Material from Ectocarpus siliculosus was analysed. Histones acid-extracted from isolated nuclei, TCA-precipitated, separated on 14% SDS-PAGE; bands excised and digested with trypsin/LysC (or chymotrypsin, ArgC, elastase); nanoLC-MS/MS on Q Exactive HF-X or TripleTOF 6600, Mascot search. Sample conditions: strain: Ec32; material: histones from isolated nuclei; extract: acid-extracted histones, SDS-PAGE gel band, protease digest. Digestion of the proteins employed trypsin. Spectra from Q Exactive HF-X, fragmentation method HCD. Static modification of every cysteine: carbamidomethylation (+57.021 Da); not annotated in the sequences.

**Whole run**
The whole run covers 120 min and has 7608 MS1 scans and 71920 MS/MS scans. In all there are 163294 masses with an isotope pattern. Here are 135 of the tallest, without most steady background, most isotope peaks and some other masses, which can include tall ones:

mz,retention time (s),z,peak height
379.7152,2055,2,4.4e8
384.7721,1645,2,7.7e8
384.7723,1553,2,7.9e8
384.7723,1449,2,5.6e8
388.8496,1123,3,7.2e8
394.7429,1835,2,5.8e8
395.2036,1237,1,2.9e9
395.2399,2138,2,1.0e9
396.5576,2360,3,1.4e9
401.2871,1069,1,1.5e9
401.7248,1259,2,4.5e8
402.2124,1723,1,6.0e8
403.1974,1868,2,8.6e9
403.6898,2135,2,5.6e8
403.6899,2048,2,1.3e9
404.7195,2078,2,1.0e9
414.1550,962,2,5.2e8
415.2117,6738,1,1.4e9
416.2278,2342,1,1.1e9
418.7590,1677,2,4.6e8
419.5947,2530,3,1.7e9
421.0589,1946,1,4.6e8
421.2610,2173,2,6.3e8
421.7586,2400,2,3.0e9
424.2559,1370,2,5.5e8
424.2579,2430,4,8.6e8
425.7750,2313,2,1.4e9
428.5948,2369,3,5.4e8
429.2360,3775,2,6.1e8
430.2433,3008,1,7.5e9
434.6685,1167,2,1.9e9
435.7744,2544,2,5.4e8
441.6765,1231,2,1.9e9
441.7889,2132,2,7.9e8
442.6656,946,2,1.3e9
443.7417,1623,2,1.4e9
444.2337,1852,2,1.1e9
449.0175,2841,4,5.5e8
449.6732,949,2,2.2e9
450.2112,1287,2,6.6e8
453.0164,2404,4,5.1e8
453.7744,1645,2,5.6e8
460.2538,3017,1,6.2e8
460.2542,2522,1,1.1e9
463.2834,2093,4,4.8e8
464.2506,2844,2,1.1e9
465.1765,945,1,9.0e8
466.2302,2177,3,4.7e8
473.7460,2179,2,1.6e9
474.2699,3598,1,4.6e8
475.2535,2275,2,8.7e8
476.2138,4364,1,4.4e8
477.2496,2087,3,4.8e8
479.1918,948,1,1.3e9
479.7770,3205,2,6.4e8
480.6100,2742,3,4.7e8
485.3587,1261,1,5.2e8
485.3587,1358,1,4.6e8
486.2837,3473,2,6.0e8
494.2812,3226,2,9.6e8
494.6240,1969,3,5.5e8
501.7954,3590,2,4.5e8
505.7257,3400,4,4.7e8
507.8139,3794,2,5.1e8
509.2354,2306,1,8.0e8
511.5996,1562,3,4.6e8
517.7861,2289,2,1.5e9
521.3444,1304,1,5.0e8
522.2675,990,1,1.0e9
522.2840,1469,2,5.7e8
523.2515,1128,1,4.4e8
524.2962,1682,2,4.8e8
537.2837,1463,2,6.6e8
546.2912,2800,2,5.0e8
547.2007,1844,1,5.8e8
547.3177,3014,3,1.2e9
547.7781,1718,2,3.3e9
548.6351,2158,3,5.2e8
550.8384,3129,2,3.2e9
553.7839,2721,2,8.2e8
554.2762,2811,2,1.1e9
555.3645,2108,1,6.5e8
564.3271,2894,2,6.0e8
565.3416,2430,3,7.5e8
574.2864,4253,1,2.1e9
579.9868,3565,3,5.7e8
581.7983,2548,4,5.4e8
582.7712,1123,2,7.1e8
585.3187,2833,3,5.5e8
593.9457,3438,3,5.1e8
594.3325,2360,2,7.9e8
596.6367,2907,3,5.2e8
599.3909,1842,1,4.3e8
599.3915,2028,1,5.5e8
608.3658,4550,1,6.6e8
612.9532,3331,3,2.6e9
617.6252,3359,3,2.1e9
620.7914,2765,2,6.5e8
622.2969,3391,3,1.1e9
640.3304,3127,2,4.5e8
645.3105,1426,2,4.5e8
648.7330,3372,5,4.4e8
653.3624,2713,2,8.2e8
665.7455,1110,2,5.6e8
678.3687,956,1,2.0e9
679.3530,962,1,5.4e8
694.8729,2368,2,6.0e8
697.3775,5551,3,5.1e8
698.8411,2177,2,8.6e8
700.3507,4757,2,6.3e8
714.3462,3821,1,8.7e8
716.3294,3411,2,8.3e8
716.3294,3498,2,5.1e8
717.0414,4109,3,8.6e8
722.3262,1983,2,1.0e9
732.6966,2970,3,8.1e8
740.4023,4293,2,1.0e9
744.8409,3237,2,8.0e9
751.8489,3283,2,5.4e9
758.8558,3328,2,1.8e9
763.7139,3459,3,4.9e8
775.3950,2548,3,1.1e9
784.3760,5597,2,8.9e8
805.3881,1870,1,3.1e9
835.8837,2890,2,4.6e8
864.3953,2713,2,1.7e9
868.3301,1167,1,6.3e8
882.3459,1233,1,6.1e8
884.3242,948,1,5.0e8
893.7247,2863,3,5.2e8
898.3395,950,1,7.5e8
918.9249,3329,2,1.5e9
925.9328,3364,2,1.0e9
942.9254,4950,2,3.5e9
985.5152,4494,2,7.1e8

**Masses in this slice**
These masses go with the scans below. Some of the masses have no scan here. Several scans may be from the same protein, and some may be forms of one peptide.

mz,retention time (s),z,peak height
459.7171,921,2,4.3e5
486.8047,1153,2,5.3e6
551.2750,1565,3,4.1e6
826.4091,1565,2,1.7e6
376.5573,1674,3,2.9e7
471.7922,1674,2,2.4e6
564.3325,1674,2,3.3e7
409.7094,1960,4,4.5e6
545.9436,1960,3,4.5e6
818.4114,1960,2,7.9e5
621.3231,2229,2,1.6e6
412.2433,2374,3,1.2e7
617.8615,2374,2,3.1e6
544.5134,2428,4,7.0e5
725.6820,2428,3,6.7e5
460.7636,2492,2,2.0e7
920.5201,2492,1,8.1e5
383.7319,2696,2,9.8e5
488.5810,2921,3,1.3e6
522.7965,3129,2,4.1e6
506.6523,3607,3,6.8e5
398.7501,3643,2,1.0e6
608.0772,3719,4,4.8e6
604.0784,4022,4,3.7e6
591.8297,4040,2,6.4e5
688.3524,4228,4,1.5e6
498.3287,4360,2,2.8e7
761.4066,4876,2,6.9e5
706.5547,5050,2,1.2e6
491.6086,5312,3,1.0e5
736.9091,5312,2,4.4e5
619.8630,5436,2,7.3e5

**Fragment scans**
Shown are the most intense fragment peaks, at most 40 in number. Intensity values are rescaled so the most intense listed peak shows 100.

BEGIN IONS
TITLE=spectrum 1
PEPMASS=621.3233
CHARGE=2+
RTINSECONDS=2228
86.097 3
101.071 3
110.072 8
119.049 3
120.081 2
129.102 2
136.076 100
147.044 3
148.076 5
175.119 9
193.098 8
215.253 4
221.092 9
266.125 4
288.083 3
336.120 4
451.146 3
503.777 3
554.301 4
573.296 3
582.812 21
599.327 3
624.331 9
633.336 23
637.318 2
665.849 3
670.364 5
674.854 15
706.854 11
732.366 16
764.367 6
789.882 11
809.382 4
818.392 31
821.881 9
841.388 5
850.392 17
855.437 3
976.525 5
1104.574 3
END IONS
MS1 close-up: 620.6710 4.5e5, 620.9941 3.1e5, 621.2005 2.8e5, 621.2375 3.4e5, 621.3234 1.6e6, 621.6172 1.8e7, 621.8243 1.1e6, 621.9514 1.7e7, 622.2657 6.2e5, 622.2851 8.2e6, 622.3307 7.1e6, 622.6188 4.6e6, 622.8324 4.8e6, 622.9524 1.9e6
Peak annotations: y1 175.119, y8 976.525, y9 1104.574, b2 266.125, immonium L/I 86.097, immonium Q 101.071, immonium H 110.072, immonium F 120.081
Match: HQLEGNFLQR
How sure: 0.50
Protein: Cellulose synthase (UDP-forming), family GT2 (Esi_0231_0017, D7FSC3), if the peptide is right

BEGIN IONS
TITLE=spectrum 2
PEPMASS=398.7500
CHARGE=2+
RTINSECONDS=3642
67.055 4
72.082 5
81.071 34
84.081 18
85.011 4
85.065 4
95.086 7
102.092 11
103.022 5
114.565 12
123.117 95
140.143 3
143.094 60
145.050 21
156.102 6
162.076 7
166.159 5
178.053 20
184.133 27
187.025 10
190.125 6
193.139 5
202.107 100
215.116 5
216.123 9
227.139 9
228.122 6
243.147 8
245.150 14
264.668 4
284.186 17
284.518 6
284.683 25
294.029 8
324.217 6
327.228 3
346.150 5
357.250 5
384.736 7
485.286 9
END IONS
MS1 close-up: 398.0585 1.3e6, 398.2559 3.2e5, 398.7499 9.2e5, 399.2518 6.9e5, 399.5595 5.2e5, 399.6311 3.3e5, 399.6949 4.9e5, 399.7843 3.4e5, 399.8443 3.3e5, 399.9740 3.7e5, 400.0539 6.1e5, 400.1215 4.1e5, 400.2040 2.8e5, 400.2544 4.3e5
Peak annotations: none
Match: no confident match

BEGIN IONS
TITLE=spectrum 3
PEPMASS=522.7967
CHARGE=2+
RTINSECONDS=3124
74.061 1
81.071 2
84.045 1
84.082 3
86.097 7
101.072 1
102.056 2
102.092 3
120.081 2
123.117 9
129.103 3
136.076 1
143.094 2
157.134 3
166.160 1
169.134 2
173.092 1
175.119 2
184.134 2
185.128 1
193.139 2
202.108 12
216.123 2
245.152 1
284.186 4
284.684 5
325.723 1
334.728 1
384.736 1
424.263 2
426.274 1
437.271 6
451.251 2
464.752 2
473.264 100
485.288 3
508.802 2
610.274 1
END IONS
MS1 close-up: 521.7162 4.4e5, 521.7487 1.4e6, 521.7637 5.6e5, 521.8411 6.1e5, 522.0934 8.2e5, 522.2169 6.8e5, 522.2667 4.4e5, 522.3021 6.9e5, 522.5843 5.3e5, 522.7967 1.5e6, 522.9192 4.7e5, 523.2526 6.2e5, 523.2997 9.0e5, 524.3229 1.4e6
Peak annotations: none
Match: none found

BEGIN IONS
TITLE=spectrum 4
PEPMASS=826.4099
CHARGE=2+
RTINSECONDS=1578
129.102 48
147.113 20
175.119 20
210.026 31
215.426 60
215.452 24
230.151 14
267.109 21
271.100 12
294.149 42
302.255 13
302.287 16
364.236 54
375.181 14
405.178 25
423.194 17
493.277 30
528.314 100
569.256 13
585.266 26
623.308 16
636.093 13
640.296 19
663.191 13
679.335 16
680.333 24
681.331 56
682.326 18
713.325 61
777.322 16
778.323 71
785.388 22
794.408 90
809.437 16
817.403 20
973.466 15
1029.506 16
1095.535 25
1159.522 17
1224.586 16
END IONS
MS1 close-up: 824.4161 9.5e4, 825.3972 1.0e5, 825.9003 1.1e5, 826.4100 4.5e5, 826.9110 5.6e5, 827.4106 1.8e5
Peak annotations: y1 147.113, y2 294.149, y3 423.194, y5 623.308, y9 973.466, y11 1159.522, y13++ 713.325, b3 364.236, b4 493.277, b6 679.335, b10 1029.506, y1-H2O 129.102, y2-CH4SO 230.151, y3-H2O 405.178, y12-CH4SO 1224.586, y13-CH4SO++ 681.331, parent-CH4SO++ 794.408, parent-H2O++ 817.403
Match: LLHEGEGHGVTVEM(+15.99)K
How sure: 0.99
Protein: Small nuclear ribonucleoprotein Sm D3 (SmD3, D7G5C0)

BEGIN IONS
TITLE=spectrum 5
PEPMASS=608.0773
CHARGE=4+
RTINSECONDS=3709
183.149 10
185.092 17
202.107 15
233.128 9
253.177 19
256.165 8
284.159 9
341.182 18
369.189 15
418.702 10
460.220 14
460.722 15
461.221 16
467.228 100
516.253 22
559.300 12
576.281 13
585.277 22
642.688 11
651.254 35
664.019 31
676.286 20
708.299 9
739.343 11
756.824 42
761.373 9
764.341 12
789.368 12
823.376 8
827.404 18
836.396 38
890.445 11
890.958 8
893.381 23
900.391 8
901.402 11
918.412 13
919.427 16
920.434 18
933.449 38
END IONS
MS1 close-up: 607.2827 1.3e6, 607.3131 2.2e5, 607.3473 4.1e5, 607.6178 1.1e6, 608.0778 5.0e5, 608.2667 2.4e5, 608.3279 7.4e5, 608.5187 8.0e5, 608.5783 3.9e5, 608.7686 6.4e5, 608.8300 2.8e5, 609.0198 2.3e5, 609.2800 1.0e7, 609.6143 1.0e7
Peak annotations: y18+++ 664.019, b2 185.092, b3 284.159, b4 341.182, a3 256.165
Match: (+42.01)-AAVGVPIKLLHEGEGHGVTVEM(+15.99)K
How sure: 0.60
Protein: Small nuclear ribonucleoprotein Sm D3 (SmD3, D7G5C0), if the peptide is right

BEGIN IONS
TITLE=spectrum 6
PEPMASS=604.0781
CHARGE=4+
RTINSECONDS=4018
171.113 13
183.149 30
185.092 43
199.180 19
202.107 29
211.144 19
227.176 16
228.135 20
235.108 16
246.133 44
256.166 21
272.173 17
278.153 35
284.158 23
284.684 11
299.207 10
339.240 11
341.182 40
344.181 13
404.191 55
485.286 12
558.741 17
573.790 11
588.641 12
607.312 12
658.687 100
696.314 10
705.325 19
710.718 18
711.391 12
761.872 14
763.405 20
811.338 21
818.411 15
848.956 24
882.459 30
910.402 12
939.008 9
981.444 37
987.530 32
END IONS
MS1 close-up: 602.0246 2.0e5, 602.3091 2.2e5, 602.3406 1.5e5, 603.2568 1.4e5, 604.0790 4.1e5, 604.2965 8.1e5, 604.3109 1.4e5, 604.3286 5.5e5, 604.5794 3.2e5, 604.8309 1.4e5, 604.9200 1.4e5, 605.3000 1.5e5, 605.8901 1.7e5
Peak annotations: y2 278.153, y5 607.312, y7 763.405, y13++ 705.325, y14++ 761.872, y15++ 818.411, y16++ 882.459, y16+++ 588.641, y17++ 939.008, y18++ 987.530, y18+++ 658.687, y20+++ 710.718, b2 185.092, b3 284.158, b4 341.182, a3 256.166, int AV 171.113, int PI-CO 183.149, int LL-CO 199.180, int PI 211.144, int LL 227.176, int AVG 228.135, int PIK 339.240
Match: (+42.01)-AAVGVPIKLLHEGEGHGVTVEMK
How sure: 0.99
Protein: Small nuclear ribonucleoprotein Sm D3 (SmD3, D7G5C0)

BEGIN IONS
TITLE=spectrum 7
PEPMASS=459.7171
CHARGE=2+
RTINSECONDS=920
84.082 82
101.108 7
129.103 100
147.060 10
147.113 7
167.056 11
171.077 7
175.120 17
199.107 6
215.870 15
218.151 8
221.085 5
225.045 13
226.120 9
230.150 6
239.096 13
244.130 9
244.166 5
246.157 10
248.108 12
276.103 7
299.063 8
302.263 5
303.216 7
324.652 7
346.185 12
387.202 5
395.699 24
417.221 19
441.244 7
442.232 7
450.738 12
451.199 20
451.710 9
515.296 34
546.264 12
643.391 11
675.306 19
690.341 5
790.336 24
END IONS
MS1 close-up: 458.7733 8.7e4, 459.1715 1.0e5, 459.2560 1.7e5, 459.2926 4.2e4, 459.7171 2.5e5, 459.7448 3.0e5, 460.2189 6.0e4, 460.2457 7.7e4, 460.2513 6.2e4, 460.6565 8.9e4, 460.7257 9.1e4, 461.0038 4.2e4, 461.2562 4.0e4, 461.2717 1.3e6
Peak annotations: y1 175.120, y4 346.185, y5 417.221, y6 546.264, y7 675.306, y8 790.336, b2 244.130, b2-H2O 226.120, a1 101.108, immonium K-NH3 84.082
Match: KDEEAGGGR
How sure: 0.99
Protein: Small nuclear ribonucleoprotein Sm D3 (SmD3, D7G5C0)

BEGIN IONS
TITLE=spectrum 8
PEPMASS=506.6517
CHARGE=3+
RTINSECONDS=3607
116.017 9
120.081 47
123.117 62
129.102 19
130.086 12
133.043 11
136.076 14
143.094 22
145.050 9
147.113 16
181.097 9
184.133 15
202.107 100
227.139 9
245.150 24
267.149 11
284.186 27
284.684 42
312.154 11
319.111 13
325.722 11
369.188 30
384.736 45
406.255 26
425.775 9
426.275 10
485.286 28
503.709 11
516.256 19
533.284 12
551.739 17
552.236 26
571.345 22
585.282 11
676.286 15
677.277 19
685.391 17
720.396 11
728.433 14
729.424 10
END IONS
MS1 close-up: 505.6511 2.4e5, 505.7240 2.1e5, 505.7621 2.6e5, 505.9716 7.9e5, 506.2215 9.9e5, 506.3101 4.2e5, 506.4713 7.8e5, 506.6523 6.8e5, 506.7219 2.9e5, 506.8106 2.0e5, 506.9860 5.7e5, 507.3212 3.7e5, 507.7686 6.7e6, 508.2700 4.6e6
Peak annotations: y1 147.113, y5 571.345, y1-H2O 129.102, y1-NH3 130.086
Match: GSHIKLVVLPDVLK
How sure: 0.60
Protein: Small nuclear ribonucleoprotein Sm D3 (SmD3, D7G5C0), if the peptide is right

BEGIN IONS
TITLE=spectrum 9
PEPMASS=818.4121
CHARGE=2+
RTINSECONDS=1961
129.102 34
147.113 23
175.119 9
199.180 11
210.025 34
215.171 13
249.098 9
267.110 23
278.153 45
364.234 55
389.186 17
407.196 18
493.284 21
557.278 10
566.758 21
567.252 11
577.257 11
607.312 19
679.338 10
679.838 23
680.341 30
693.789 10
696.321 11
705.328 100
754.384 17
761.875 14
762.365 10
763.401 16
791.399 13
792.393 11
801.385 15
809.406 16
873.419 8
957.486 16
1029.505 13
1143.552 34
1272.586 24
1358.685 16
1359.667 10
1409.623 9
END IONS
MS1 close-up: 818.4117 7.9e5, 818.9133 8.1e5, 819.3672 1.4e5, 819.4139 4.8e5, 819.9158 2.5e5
Compared with scan 4, this peptide measures about 16.00 Da lighter. Recurring here: scan 4's b3, b4, b6, b10 and y1. Moved by the same mass: scan 4's y2 to 278.153, y3 to 407.196, y5 to 607.312, y9 to 957.486, y11 to 1143.552.
Peak annotations: y1 147.113, y2 278.153, y3 407.196, y5 607.312, y7 763.401, y9 957.486, y11 1143.552, y12 1272.586, y13++ 705.328, y14++ 761.875, b3 364.234, b4 493.284, b6 679.338, b8 873.419, b10 1029.505, b13 1358.685, b13++ 679.838, y1-H2O 129.102, y3-H2O 389.186, y13-H2O++ 696.321, a2 199.180, parent-H2O++ 809.406, int HE-H2O 249.098, int HE 267.110, b13++ iso1 680.341
Match: LLHEGEGHGVTVEMK
How sure: 0.99
Protein: Small nuclear ribonucleoprotein Sm D3 (SmD3, D7G5C0)

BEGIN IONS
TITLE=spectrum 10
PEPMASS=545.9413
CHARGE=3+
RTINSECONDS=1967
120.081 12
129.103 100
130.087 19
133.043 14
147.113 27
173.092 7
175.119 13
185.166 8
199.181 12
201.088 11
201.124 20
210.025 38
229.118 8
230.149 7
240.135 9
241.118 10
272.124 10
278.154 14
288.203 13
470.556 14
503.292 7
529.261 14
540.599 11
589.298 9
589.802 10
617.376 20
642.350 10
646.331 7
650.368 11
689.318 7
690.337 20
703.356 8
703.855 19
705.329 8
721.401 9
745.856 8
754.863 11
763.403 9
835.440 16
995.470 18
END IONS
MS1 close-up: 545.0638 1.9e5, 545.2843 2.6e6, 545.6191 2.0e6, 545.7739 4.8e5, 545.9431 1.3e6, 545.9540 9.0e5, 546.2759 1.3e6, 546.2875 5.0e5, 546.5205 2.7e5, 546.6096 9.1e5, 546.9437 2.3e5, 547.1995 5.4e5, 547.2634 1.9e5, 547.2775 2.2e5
The same neutral mass as scan 9, in a different charge state and at about the same time. The peaks in common include that scan's y1, y2, y7 and y13++.
Peak annotations: y1 147.113, y2 278.154, y7 763.403, y13++ 705.329, y13+++ 470.556, y1-H2O 129.103, y1-NH3 130.087, y5-H2O 589.298, a2 199.181
Match: LLHEGEGHGVTVEMK
How sure: 0.90
Protein: Small nuclear ribonucleoprotein Sm D3 (SmD3, D7G5C0)

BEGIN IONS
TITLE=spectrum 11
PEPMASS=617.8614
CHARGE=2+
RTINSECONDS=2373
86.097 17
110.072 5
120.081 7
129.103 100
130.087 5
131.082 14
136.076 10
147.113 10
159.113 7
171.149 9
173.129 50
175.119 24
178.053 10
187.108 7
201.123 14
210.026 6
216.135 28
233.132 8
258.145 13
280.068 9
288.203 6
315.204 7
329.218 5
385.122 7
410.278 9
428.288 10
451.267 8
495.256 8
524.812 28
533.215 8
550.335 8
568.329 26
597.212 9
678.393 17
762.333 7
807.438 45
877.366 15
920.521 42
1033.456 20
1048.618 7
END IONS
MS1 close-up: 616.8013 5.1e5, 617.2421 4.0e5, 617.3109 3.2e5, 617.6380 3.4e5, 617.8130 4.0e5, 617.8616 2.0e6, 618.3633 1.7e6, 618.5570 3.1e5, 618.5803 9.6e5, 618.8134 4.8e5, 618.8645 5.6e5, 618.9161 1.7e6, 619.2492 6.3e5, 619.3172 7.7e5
Peak annotations: y1 175.119, y2 288.203, y3 451.267, y4 550.335, y5 678.393, y6 807.438, y7 920.521, y8 1048.618, y8++ 524.812, y9++ 568.329, b2 187.108, b3 315.204, b4 428.288, b4-H2O 410.278, a2 159.113, int SK 216.135, int SKL 329.218, immonium L/I 86.097, immonium Y 136.076
Match: VSKLEQVYLR
How sure: 0.99
Protein: Small nuclear ribonucleoprotein Sm D3 (SmD3, D7G5C0)

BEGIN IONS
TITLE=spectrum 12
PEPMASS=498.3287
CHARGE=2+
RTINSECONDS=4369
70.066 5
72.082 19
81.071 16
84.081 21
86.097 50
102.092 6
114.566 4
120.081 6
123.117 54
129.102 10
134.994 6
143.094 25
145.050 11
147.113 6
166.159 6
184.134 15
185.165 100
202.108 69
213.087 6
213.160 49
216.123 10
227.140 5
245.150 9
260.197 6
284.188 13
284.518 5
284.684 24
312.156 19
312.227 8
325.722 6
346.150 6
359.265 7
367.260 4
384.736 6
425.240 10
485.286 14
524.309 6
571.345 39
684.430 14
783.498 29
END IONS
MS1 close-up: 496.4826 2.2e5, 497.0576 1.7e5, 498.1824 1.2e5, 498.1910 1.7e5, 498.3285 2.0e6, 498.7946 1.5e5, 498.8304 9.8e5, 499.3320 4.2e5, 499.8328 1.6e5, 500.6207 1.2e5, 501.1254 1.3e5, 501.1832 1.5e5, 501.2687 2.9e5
Peak annotations: y1 147.113, y2 260.197, y3 359.265, y5 571.345, y6 684.430, y7 783.498, b2 213.160, b3 312.227, y1-H2O 129.102, a2 185.165, int PD 213.087, int PDV 312.156, int VLPD 425.240, immonium P 70.066, immonium V 72.082, immonium K-NH3 84.081, immonium L/I 86.097
Match: LVVLPDVLK
How sure: 0.99
Protein: Small nuclear ribonucleoprotein Sm D3 (SmD3, D7G5C0)

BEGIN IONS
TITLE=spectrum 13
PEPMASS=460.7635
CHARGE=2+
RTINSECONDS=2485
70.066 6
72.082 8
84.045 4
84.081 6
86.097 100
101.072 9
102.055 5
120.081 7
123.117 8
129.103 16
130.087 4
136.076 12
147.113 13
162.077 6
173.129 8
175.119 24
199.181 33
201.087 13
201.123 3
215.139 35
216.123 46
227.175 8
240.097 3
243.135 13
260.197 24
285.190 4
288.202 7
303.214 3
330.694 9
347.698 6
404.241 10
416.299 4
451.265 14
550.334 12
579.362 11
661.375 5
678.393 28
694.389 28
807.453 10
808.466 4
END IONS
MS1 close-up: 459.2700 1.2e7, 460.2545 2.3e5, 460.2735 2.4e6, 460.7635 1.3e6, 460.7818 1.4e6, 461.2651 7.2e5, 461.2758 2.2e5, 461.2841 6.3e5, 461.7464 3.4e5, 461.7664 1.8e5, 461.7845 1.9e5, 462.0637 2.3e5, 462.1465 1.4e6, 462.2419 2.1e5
Compared with scan 11, the neutral mass is about 314.20 Da lighter. Shared peaks include that scan's y1, y2, y3, y4 and y5.
Peak annotations: y1 175.119, y2 288.202, y3 451.265, y4 550.334, y5 678.393, b2 243.135, a2 215.139, immonium V 72.082, immonium E-H2O 84.045, immonium L/I 86.097, immonium Q 101.072, immonium E 102.055, immonium Y 136.076
Match: LEQVYLR
How sure: 0.90
Protein: Small nuclear ribonucleoprotein Sm D3 (SmD3, D7G5C0)

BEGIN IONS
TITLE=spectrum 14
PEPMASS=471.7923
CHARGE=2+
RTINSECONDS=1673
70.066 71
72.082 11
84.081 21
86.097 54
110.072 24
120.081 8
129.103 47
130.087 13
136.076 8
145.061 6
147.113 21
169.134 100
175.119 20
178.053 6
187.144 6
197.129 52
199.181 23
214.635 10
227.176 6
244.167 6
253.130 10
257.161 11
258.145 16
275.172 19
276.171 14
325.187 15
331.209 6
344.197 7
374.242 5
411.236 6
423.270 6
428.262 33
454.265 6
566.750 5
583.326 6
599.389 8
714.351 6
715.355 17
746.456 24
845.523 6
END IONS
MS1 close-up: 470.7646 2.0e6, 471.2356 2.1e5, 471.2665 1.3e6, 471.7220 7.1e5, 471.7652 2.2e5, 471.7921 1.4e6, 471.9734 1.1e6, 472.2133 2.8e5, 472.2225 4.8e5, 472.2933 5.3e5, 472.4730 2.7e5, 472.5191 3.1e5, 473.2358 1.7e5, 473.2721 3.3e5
Peak annotations: y1 147.113, y2 275.172, y3 374.242, y5 599.389, y6 746.456, y7 845.523, y7++ 423.270, b2 197.129, b3 344.197, y1-H2O 129.103, y1-NH3 130.087, y2-H2O 257.161, y2-NH3 258.145, y4-NH3 454.265, b5-H2O++ 276.171, a2 169.134, int PVQ 325.187, immonium P 70.066, immonium V 72.082, immonium K-NH3 84.081, immonium F 120.081
Match: PVFKPVQK
How sure: 0.99
Protein: Small nuclear ribonucleoprotein Sm D3 (SmD3, D7G5C0)

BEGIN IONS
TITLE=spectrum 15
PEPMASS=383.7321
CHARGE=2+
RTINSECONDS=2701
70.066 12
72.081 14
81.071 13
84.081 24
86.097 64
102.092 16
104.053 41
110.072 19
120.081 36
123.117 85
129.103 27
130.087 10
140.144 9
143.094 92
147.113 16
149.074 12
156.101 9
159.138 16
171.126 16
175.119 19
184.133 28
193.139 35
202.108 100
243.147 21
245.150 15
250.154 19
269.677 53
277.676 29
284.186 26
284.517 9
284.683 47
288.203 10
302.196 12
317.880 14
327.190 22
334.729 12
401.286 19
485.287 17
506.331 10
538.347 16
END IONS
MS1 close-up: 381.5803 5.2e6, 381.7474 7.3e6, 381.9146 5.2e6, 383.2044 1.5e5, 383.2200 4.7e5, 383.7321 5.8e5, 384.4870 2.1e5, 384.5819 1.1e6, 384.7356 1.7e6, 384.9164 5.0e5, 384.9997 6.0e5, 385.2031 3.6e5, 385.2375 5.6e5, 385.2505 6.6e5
Peak annotations: none
Match: none found

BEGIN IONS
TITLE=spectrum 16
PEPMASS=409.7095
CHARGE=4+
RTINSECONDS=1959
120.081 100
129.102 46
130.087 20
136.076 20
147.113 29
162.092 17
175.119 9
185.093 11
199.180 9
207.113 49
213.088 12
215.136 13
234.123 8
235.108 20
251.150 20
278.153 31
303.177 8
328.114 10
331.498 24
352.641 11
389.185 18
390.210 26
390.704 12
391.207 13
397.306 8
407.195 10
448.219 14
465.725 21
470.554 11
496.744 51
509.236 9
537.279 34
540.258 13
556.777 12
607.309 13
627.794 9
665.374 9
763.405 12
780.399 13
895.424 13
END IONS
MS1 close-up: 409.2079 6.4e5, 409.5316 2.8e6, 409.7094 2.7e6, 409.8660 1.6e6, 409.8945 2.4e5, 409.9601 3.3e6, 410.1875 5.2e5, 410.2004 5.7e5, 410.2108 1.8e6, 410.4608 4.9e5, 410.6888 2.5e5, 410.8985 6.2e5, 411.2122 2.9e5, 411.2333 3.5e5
The same neutral mass as scan 9, in a different charge state and at about the same time. Recurring here: scan 9's y1, y2, y3, y5 and y7.
Peak annotations: y1 147.113, y2 278.153, y3 407.195, y5 607.309, y7 763.405, y13+++ 470.554, b9++ 465.725, y1-H2O 129.102, y1-NH3 130.087, y3-H2O 389.185, y12-H2O++ 627.794, b11-H2O++ 556.777, a2 199.180
Match: LLHEGEGHGVTVEMK
How sure: 0.99
Protein: Small nuclear ribonucleoprotein Sm D3 (SmD3, D7G5C0)
Probably mixed in: FSPDDKFSGAR [z=3] - y1 175.119, b2 235.108, y3 303.177, y4 390.210, y5 537.279, y6 665.374, y7 780.399, y8 895.424

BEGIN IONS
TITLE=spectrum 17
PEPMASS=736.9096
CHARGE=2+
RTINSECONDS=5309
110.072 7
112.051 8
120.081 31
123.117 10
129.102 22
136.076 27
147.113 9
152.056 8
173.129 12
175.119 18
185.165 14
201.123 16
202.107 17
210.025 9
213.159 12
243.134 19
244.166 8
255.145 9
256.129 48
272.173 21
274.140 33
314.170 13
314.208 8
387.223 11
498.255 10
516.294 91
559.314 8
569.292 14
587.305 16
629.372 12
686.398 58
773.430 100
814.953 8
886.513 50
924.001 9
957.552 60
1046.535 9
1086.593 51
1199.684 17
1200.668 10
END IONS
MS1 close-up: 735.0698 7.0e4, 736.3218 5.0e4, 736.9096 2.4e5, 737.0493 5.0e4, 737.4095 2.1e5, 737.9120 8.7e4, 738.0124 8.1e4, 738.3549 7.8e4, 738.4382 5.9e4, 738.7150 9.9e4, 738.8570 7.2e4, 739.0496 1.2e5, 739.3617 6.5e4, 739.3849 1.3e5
Peak annotations: y1 175.119, y2 272.173, y4 516.294, y5 629.372, y6 686.398, y7 773.430, y8 886.513, y9 957.552, y10 1086.593, y11 1199.684, b3 274.140, b4 387.223, b6 587.305, y2-NH3 255.145, b3-H2O 256.129, b5-H2O 498.255, b6-H2O 569.292, int IS-CO 173.129, int VL-CO 185.165, int IS 201.123, int VL 213.159, int LE 243.134, int LEA 314.170, immonium F 120.081
Match: SSVLEAISGIPFPR
How sure: 0.99
Protein: Mx1, Mx-like dynamin-related GTPase (Mx1, D7FR39)

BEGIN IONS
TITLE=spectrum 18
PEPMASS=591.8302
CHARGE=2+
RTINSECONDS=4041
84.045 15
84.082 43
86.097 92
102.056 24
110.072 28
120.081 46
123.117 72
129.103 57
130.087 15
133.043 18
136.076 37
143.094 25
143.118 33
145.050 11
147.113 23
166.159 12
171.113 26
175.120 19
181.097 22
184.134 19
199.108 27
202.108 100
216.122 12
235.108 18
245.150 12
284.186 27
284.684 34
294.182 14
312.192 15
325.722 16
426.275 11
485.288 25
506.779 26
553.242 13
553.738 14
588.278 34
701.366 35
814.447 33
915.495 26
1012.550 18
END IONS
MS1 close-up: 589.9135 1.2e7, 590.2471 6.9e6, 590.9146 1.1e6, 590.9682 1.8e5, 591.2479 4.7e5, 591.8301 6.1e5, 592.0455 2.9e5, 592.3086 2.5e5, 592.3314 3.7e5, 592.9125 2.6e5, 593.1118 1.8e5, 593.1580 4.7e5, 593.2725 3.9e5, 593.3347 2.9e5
Peak annotations: y1 175.120, y4 588.278, y5 701.366, y6 814.447, y7 915.495, y8 1012.550, y8++ 506.779, b2 171.113, a2 143.118, int LPT-H2O 294.182, int LPT 312.192, immonium L/I 86.097, immonium Y 136.076
Match: GLPTLIYYSR
How sure: 0.99
Protein: Cellulose synthase (UDP-forming), family GT2 (Esi_0231_0017, D7FSC3)

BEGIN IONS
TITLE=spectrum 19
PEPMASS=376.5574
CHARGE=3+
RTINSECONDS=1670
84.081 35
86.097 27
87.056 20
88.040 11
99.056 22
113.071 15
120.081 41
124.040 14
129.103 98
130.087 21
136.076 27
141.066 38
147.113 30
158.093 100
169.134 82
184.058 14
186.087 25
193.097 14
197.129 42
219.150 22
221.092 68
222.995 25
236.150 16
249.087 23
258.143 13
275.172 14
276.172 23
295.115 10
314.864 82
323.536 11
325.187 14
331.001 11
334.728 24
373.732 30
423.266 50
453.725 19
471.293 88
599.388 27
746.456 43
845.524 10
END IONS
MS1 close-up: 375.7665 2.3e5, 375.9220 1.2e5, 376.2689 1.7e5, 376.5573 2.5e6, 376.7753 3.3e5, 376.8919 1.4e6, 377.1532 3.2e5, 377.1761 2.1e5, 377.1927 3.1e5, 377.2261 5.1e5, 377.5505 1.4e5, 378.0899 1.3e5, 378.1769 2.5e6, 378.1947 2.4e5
Compared with scan 14, this peptide measures about 185.08 Da heavier. The two peak together, so the shorter may have broken off the longer in the ion source. The peaks in common include that scan's y1, y2, y5, y6, y7 and y7++.
Peak annotations: y1 147.113, y2 275.172, y4 471.293, y4++ 236.150, y5 599.388, y6 746.456, y6++ 373.732, y7 845.524, y7++ 423.266, y8+++ 314.864, b2 186.087, y1-H2O 129.103, y1-NH3 130.087, y2-NH3 258.143, a1 87.056, a2 158.093, int PV-CO 169.134, int PV 197.129, int FK 276.172, int PVQ 325.187, immonium K-NH3 84.081, immonium F 120.081
Match: NAPVFKPVQK
How sure: 0.99
Protein: Small nuclear ribonucleoprotein Sm D3 (SmD3, D7G5C0)

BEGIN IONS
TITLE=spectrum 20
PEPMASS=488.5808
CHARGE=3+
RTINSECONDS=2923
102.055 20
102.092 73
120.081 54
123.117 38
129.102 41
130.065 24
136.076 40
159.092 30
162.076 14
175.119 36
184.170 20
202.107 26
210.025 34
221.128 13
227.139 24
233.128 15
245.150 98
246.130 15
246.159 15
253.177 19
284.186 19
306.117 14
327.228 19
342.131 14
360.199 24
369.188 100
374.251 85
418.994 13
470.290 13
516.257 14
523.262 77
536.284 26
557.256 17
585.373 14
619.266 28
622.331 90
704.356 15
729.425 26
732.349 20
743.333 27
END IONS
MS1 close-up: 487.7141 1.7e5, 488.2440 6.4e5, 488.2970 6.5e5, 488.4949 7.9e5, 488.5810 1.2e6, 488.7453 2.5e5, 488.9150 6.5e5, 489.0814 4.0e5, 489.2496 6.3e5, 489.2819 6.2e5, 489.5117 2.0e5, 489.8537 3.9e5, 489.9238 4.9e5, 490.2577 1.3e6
Peak annotations: y1 175.119, y2 246.159, y3 360.199, y4 523.262, y5 622.331, b5 557.256, b6 743.333, int PED 342.131, immonium E 102.055, immonium Y 136.076, immonium W 159.092
Match: KSPEDWVVYNAR
How sure: 0.99
Protein: Phosphoinositide phospholipase C (Esi_0000_0133, D8LB04)

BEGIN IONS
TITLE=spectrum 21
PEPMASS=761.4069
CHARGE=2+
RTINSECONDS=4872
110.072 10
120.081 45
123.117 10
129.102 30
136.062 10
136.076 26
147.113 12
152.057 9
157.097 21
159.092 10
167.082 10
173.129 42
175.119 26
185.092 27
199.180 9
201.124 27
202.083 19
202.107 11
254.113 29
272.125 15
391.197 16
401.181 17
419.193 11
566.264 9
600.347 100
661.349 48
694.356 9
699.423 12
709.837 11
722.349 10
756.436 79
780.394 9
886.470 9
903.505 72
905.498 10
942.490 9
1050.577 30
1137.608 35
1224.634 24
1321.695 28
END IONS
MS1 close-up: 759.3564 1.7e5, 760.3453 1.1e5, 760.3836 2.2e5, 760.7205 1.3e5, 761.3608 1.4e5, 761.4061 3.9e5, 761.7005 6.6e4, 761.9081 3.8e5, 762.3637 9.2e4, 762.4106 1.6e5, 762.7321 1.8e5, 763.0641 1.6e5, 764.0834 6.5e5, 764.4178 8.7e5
Peak annotations: y1 175.119, y5 600.347, y7 756.436, y8 903.505, y9 1050.577, y10 1137.608, y11 1224.634, y12 1321.695, y12++ 661.349, b2 201.124, a2 173.129, int GV-CO 129.102, int GV 157.097, int PS-H2O 167.082, int PS 185.092, int PSS-H2O 254.113, int PSS 272.125, int PSSF 419.193, int PSSFF 566.264, immonium F 120.081
Match: SLPSSFFGVPNLTR
How sure: 0.99
Protein: Mx1, Mx-like dynamin-related GTPase (Mx1, D7FR39)

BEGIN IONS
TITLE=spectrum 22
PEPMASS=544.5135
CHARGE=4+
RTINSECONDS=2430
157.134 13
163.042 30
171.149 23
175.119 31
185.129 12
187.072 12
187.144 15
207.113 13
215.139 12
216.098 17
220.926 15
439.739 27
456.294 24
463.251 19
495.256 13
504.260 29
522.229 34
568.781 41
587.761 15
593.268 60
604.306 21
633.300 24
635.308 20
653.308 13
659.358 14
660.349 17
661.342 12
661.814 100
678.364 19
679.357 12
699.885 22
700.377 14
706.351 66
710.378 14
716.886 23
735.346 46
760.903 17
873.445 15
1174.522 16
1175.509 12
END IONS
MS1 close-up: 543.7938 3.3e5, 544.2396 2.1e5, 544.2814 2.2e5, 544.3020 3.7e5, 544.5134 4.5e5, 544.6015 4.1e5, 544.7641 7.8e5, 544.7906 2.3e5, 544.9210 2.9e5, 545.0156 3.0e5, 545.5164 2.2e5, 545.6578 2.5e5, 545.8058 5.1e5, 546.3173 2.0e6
Peak annotations: y1 175.119, y6 635.308, y8++ 439.739, y9++ 504.260, y10++ 568.781, y11++ 633.300, y12++ 661.814, y13++ 735.346, b4 522.229, b5 593.268, b6 706.351, y9-H2O++ 495.256, int AL-CO 157.134, int AL 185.129, int DA 187.072
Match: SRYDALFGEEETK(+14.02)SNASTR
How sure: 0.99
Protein: Mx1, Mx-like dynamin-related GTPase (Mx1, D7FR39)

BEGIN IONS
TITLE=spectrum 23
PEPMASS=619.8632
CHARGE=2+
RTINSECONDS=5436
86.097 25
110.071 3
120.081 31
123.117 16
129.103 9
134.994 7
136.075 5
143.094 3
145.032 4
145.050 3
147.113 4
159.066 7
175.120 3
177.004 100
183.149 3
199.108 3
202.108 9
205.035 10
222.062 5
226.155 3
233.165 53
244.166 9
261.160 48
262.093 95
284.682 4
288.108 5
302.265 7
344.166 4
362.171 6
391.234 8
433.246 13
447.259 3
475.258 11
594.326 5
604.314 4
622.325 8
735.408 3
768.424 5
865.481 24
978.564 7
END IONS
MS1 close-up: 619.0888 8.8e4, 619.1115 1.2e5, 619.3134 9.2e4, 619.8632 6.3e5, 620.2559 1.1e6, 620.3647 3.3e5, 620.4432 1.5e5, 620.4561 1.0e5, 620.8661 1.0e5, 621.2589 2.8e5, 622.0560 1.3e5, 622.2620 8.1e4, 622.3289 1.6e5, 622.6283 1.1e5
Peak annotations: y1 147.113, y2 244.166, y3 391.234, y6 768.424, y7 865.481, y7++ 433.246, y8 978.564, b2 261.160, b6 735.408, y1-H2O 129.103, y2-H2O 226.155, a2 233.165, int PT 199.108, int PTY 362.171, int LPTY 475.258, int PTYLF 622.325, immonium L/I 86.097, immonium F 120.081, immonium Y 136.075
Match: FLLPTYLFPK
How sure: 0.99
Protein: Short-chain dehydrogenase/reductase (SDR, D8LFH4)

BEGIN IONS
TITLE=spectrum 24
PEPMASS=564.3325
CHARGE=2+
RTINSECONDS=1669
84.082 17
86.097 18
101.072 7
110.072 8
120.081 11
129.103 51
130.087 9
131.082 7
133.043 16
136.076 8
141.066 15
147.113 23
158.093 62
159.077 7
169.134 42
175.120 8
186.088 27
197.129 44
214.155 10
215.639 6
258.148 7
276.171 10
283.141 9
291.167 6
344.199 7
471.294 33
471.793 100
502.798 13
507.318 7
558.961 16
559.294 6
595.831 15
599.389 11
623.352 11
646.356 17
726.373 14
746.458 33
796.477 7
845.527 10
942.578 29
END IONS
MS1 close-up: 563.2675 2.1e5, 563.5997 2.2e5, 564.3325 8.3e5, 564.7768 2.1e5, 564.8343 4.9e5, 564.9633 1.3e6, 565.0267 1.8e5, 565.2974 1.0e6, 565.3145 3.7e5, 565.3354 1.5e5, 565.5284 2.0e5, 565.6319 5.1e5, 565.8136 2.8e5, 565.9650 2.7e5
The same neutral mass as scan 19, in a different charge state and at about the same time. Shared peaks include that scan's b2, y1, y4, y5, y6 and y7.
Peak annotations: y1 147.113, y4 471.294, y5 599.389, y6 746.458, y7 845.527, y8 942.578, y8++ 471.793, b2 186.088, b3 283.141, y1-H2O 129.103, y1-NH3 130.087, y2-NH3 258.148, a2 158.093, int PV-CO 169.134, int PV 197.129, int FK 276.171, int PVF 344.199, immonium K-NH3 84.082, immonium Q 101.072, immonium F 120.081
Match: NAPVFKPVQK
How sure: 0.99
Protein: Small nuclear ribonucleoprotein Sm D3 (SmD3, D7G5C0)

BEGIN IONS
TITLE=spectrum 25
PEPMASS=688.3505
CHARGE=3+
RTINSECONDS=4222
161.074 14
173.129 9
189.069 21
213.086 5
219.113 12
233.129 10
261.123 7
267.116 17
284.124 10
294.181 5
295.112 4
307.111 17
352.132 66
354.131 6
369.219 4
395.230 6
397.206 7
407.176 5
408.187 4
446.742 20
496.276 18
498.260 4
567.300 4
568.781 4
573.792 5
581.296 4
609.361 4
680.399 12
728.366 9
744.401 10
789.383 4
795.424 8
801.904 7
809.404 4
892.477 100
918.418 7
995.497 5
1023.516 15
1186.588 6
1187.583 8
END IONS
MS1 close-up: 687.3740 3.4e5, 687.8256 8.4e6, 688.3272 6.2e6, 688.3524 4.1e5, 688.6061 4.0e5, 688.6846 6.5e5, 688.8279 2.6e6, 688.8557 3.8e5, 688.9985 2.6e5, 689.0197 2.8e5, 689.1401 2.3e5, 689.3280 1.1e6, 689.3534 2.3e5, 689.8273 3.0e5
Peak annotations: y8 744.401, y11 995.497, y11++ 498.260, y15++ 728.366, y16++ 801.904, a2 173.129
Match: TVPYFFELAGGHPTVASGGR
How sure: 0.60
Protein: Cellulose synthase (UDP-forming), family GT2 (Esi_0231_0017, D7FSC3), if the peptide is right
Probably mixed in: GMYMPDAITTFK [z=2] - b2 189.069, y2 294.181, b3 352.132, y3 395.230, y4 496.276, y5 609.361, y6 680.399, y7 795.424, y8 892.477, y9 1023.516, y10 1186.588

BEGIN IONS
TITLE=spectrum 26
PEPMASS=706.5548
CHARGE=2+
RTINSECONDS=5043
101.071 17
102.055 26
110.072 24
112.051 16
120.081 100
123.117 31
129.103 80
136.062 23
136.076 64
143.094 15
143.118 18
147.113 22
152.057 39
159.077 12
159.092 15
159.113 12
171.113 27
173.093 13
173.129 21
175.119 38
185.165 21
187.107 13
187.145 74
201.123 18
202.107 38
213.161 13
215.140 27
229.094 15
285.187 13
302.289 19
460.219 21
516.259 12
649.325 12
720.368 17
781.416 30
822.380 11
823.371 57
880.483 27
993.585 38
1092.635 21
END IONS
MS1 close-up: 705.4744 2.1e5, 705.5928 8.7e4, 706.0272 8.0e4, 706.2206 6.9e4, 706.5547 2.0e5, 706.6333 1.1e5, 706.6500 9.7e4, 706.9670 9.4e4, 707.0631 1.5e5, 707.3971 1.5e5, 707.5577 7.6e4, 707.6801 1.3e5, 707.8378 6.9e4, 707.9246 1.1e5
Peak annotations: none
Match: not identified

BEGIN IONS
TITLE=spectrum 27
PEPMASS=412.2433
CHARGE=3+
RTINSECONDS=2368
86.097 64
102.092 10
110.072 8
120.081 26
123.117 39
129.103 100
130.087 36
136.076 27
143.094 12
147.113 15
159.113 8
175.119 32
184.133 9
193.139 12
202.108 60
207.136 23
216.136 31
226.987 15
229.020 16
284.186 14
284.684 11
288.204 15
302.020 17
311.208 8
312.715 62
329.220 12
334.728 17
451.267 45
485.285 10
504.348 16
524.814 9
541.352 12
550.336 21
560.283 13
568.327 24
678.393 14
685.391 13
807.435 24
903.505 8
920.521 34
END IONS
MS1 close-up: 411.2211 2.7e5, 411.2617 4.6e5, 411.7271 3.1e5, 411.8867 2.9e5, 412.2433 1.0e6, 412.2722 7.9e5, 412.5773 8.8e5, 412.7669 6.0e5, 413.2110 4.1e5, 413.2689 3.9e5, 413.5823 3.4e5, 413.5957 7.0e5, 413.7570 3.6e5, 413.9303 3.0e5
The same neutral mass as scan 11, in a different charge state and at about the same time. The peaks in common include that scan's y2, y3, y4, y5, y6, y7, y8++ and y9++.
Peak annotations: y1 175.119, y2 288.204, y3 451.267, y4 550.336, y5 678.393, y6 807.435, y7 920.521, y8++ 524.814, y9++ 568.327, b6 685.391, y7-NH3 903.505, a2 159.113, int SKL-H2O 311.208, int SKL 329.220, immonium L/I 86.097, immonium Y 136.076
Match: VSKLEQVYLR
How sure: 0.99
Protein: Small nuclear ribonucleoprotein Sm D3 (SmD3, D7G5C0)

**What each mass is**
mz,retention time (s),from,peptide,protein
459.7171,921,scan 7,KDEEAGGGR,SmD3
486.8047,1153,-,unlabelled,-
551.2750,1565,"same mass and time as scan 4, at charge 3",LLHEGEGHGVTVEM(+15.99)K,SmD3
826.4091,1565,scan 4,LLHEGEGHGVTVEM(+15.99)K,SmD3
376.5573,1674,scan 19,NAPVFKPVQK,SmD3
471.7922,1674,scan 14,PVFKPVQK,SmD3
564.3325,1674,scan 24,NAPVFKPVQK,SmD3
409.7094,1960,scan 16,LLHEGEGHGVTVEMK,SmD3
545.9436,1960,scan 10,LLHEGEGHGVTVEMK,SmD3
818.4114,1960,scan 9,LLHEGEGHGVTVEMK,SmD3
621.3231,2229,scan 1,HQLEGNFLQR (uncertain),"Cellulose synthase (UDP-forming), family GT2 (D7FSC3), if the peptide is right"
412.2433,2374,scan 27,VSKLEQVYLR,SmD3
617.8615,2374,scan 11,VSKLEQVYLR,SmD3
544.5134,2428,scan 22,SRYDALFGEEETK(+14.02)SNASTR,Mx1
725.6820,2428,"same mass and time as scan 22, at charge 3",SRYDALFGEEETK(+14.02)SNASTR,Mx1
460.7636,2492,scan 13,LEQVYLR,SmD3
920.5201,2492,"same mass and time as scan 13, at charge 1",LEQVYLR,SmD3
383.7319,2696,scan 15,unlabelled,-
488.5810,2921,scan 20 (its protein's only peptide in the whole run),KSPEDWVVYNAR,Phosphoinositide phospholipase C (D8LB04) (rests on one peptide)
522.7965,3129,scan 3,unlabelled,-
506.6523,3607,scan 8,GSHIKLVVLPDVLK (uncertain),"SmD3, if the peptide is right"
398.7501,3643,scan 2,unlabelled,-
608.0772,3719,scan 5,(+42.01)-AAVGVPIKLLHEGEGHGVTVEM(+15.99)K (uncertain),"SmD3, if the peptide is right"
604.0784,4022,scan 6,(+42.01)-AAVGVPIKLLHEGEGHGVTVEMK,SmD3
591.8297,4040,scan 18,GLPTLIYYSR,"Cellulose synthase (UDP-forming), family GT2 (D7FSC3)"
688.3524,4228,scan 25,TVPYFFELAGGHPTVASGGR (uncertain),"Cellulose synthase (UDP-forming), family GT2 (D7FSC3), if the peptide is right"
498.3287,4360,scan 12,LVVLPDVLK,SmD3
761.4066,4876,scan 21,SLPSSFFGVPNLTR,Mx1
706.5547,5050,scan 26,unlabelled,-
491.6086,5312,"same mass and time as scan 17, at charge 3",SSVLEAISGIPFPR,Mx1
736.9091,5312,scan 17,SSVLEAISGIPFPR,Mx1
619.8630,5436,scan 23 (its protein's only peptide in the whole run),FLLPTYLFPK,SDR (rests on one peptide)

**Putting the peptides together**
- Scans 4, 6, 7, 9, 10, 11, 12, 13, 14, 16, 19, 24 and 27: 8 peptides of Small nuclear ribonucleoprotein Sm D3 (SmD3, D7G5C0). These scans cover residues 2-24, 56-65, 71-89 and 93-101 of its 113 residues. Scans 5 and 8 may belong here too.
- Scans 17, 21 and 22: 3 peptides of Mx1, Mx-like dynamin-related GTPase (Mx1, D7FR39). These scans cover residues 59-72, 315-328 and 1053-1071 of its 1093 residues.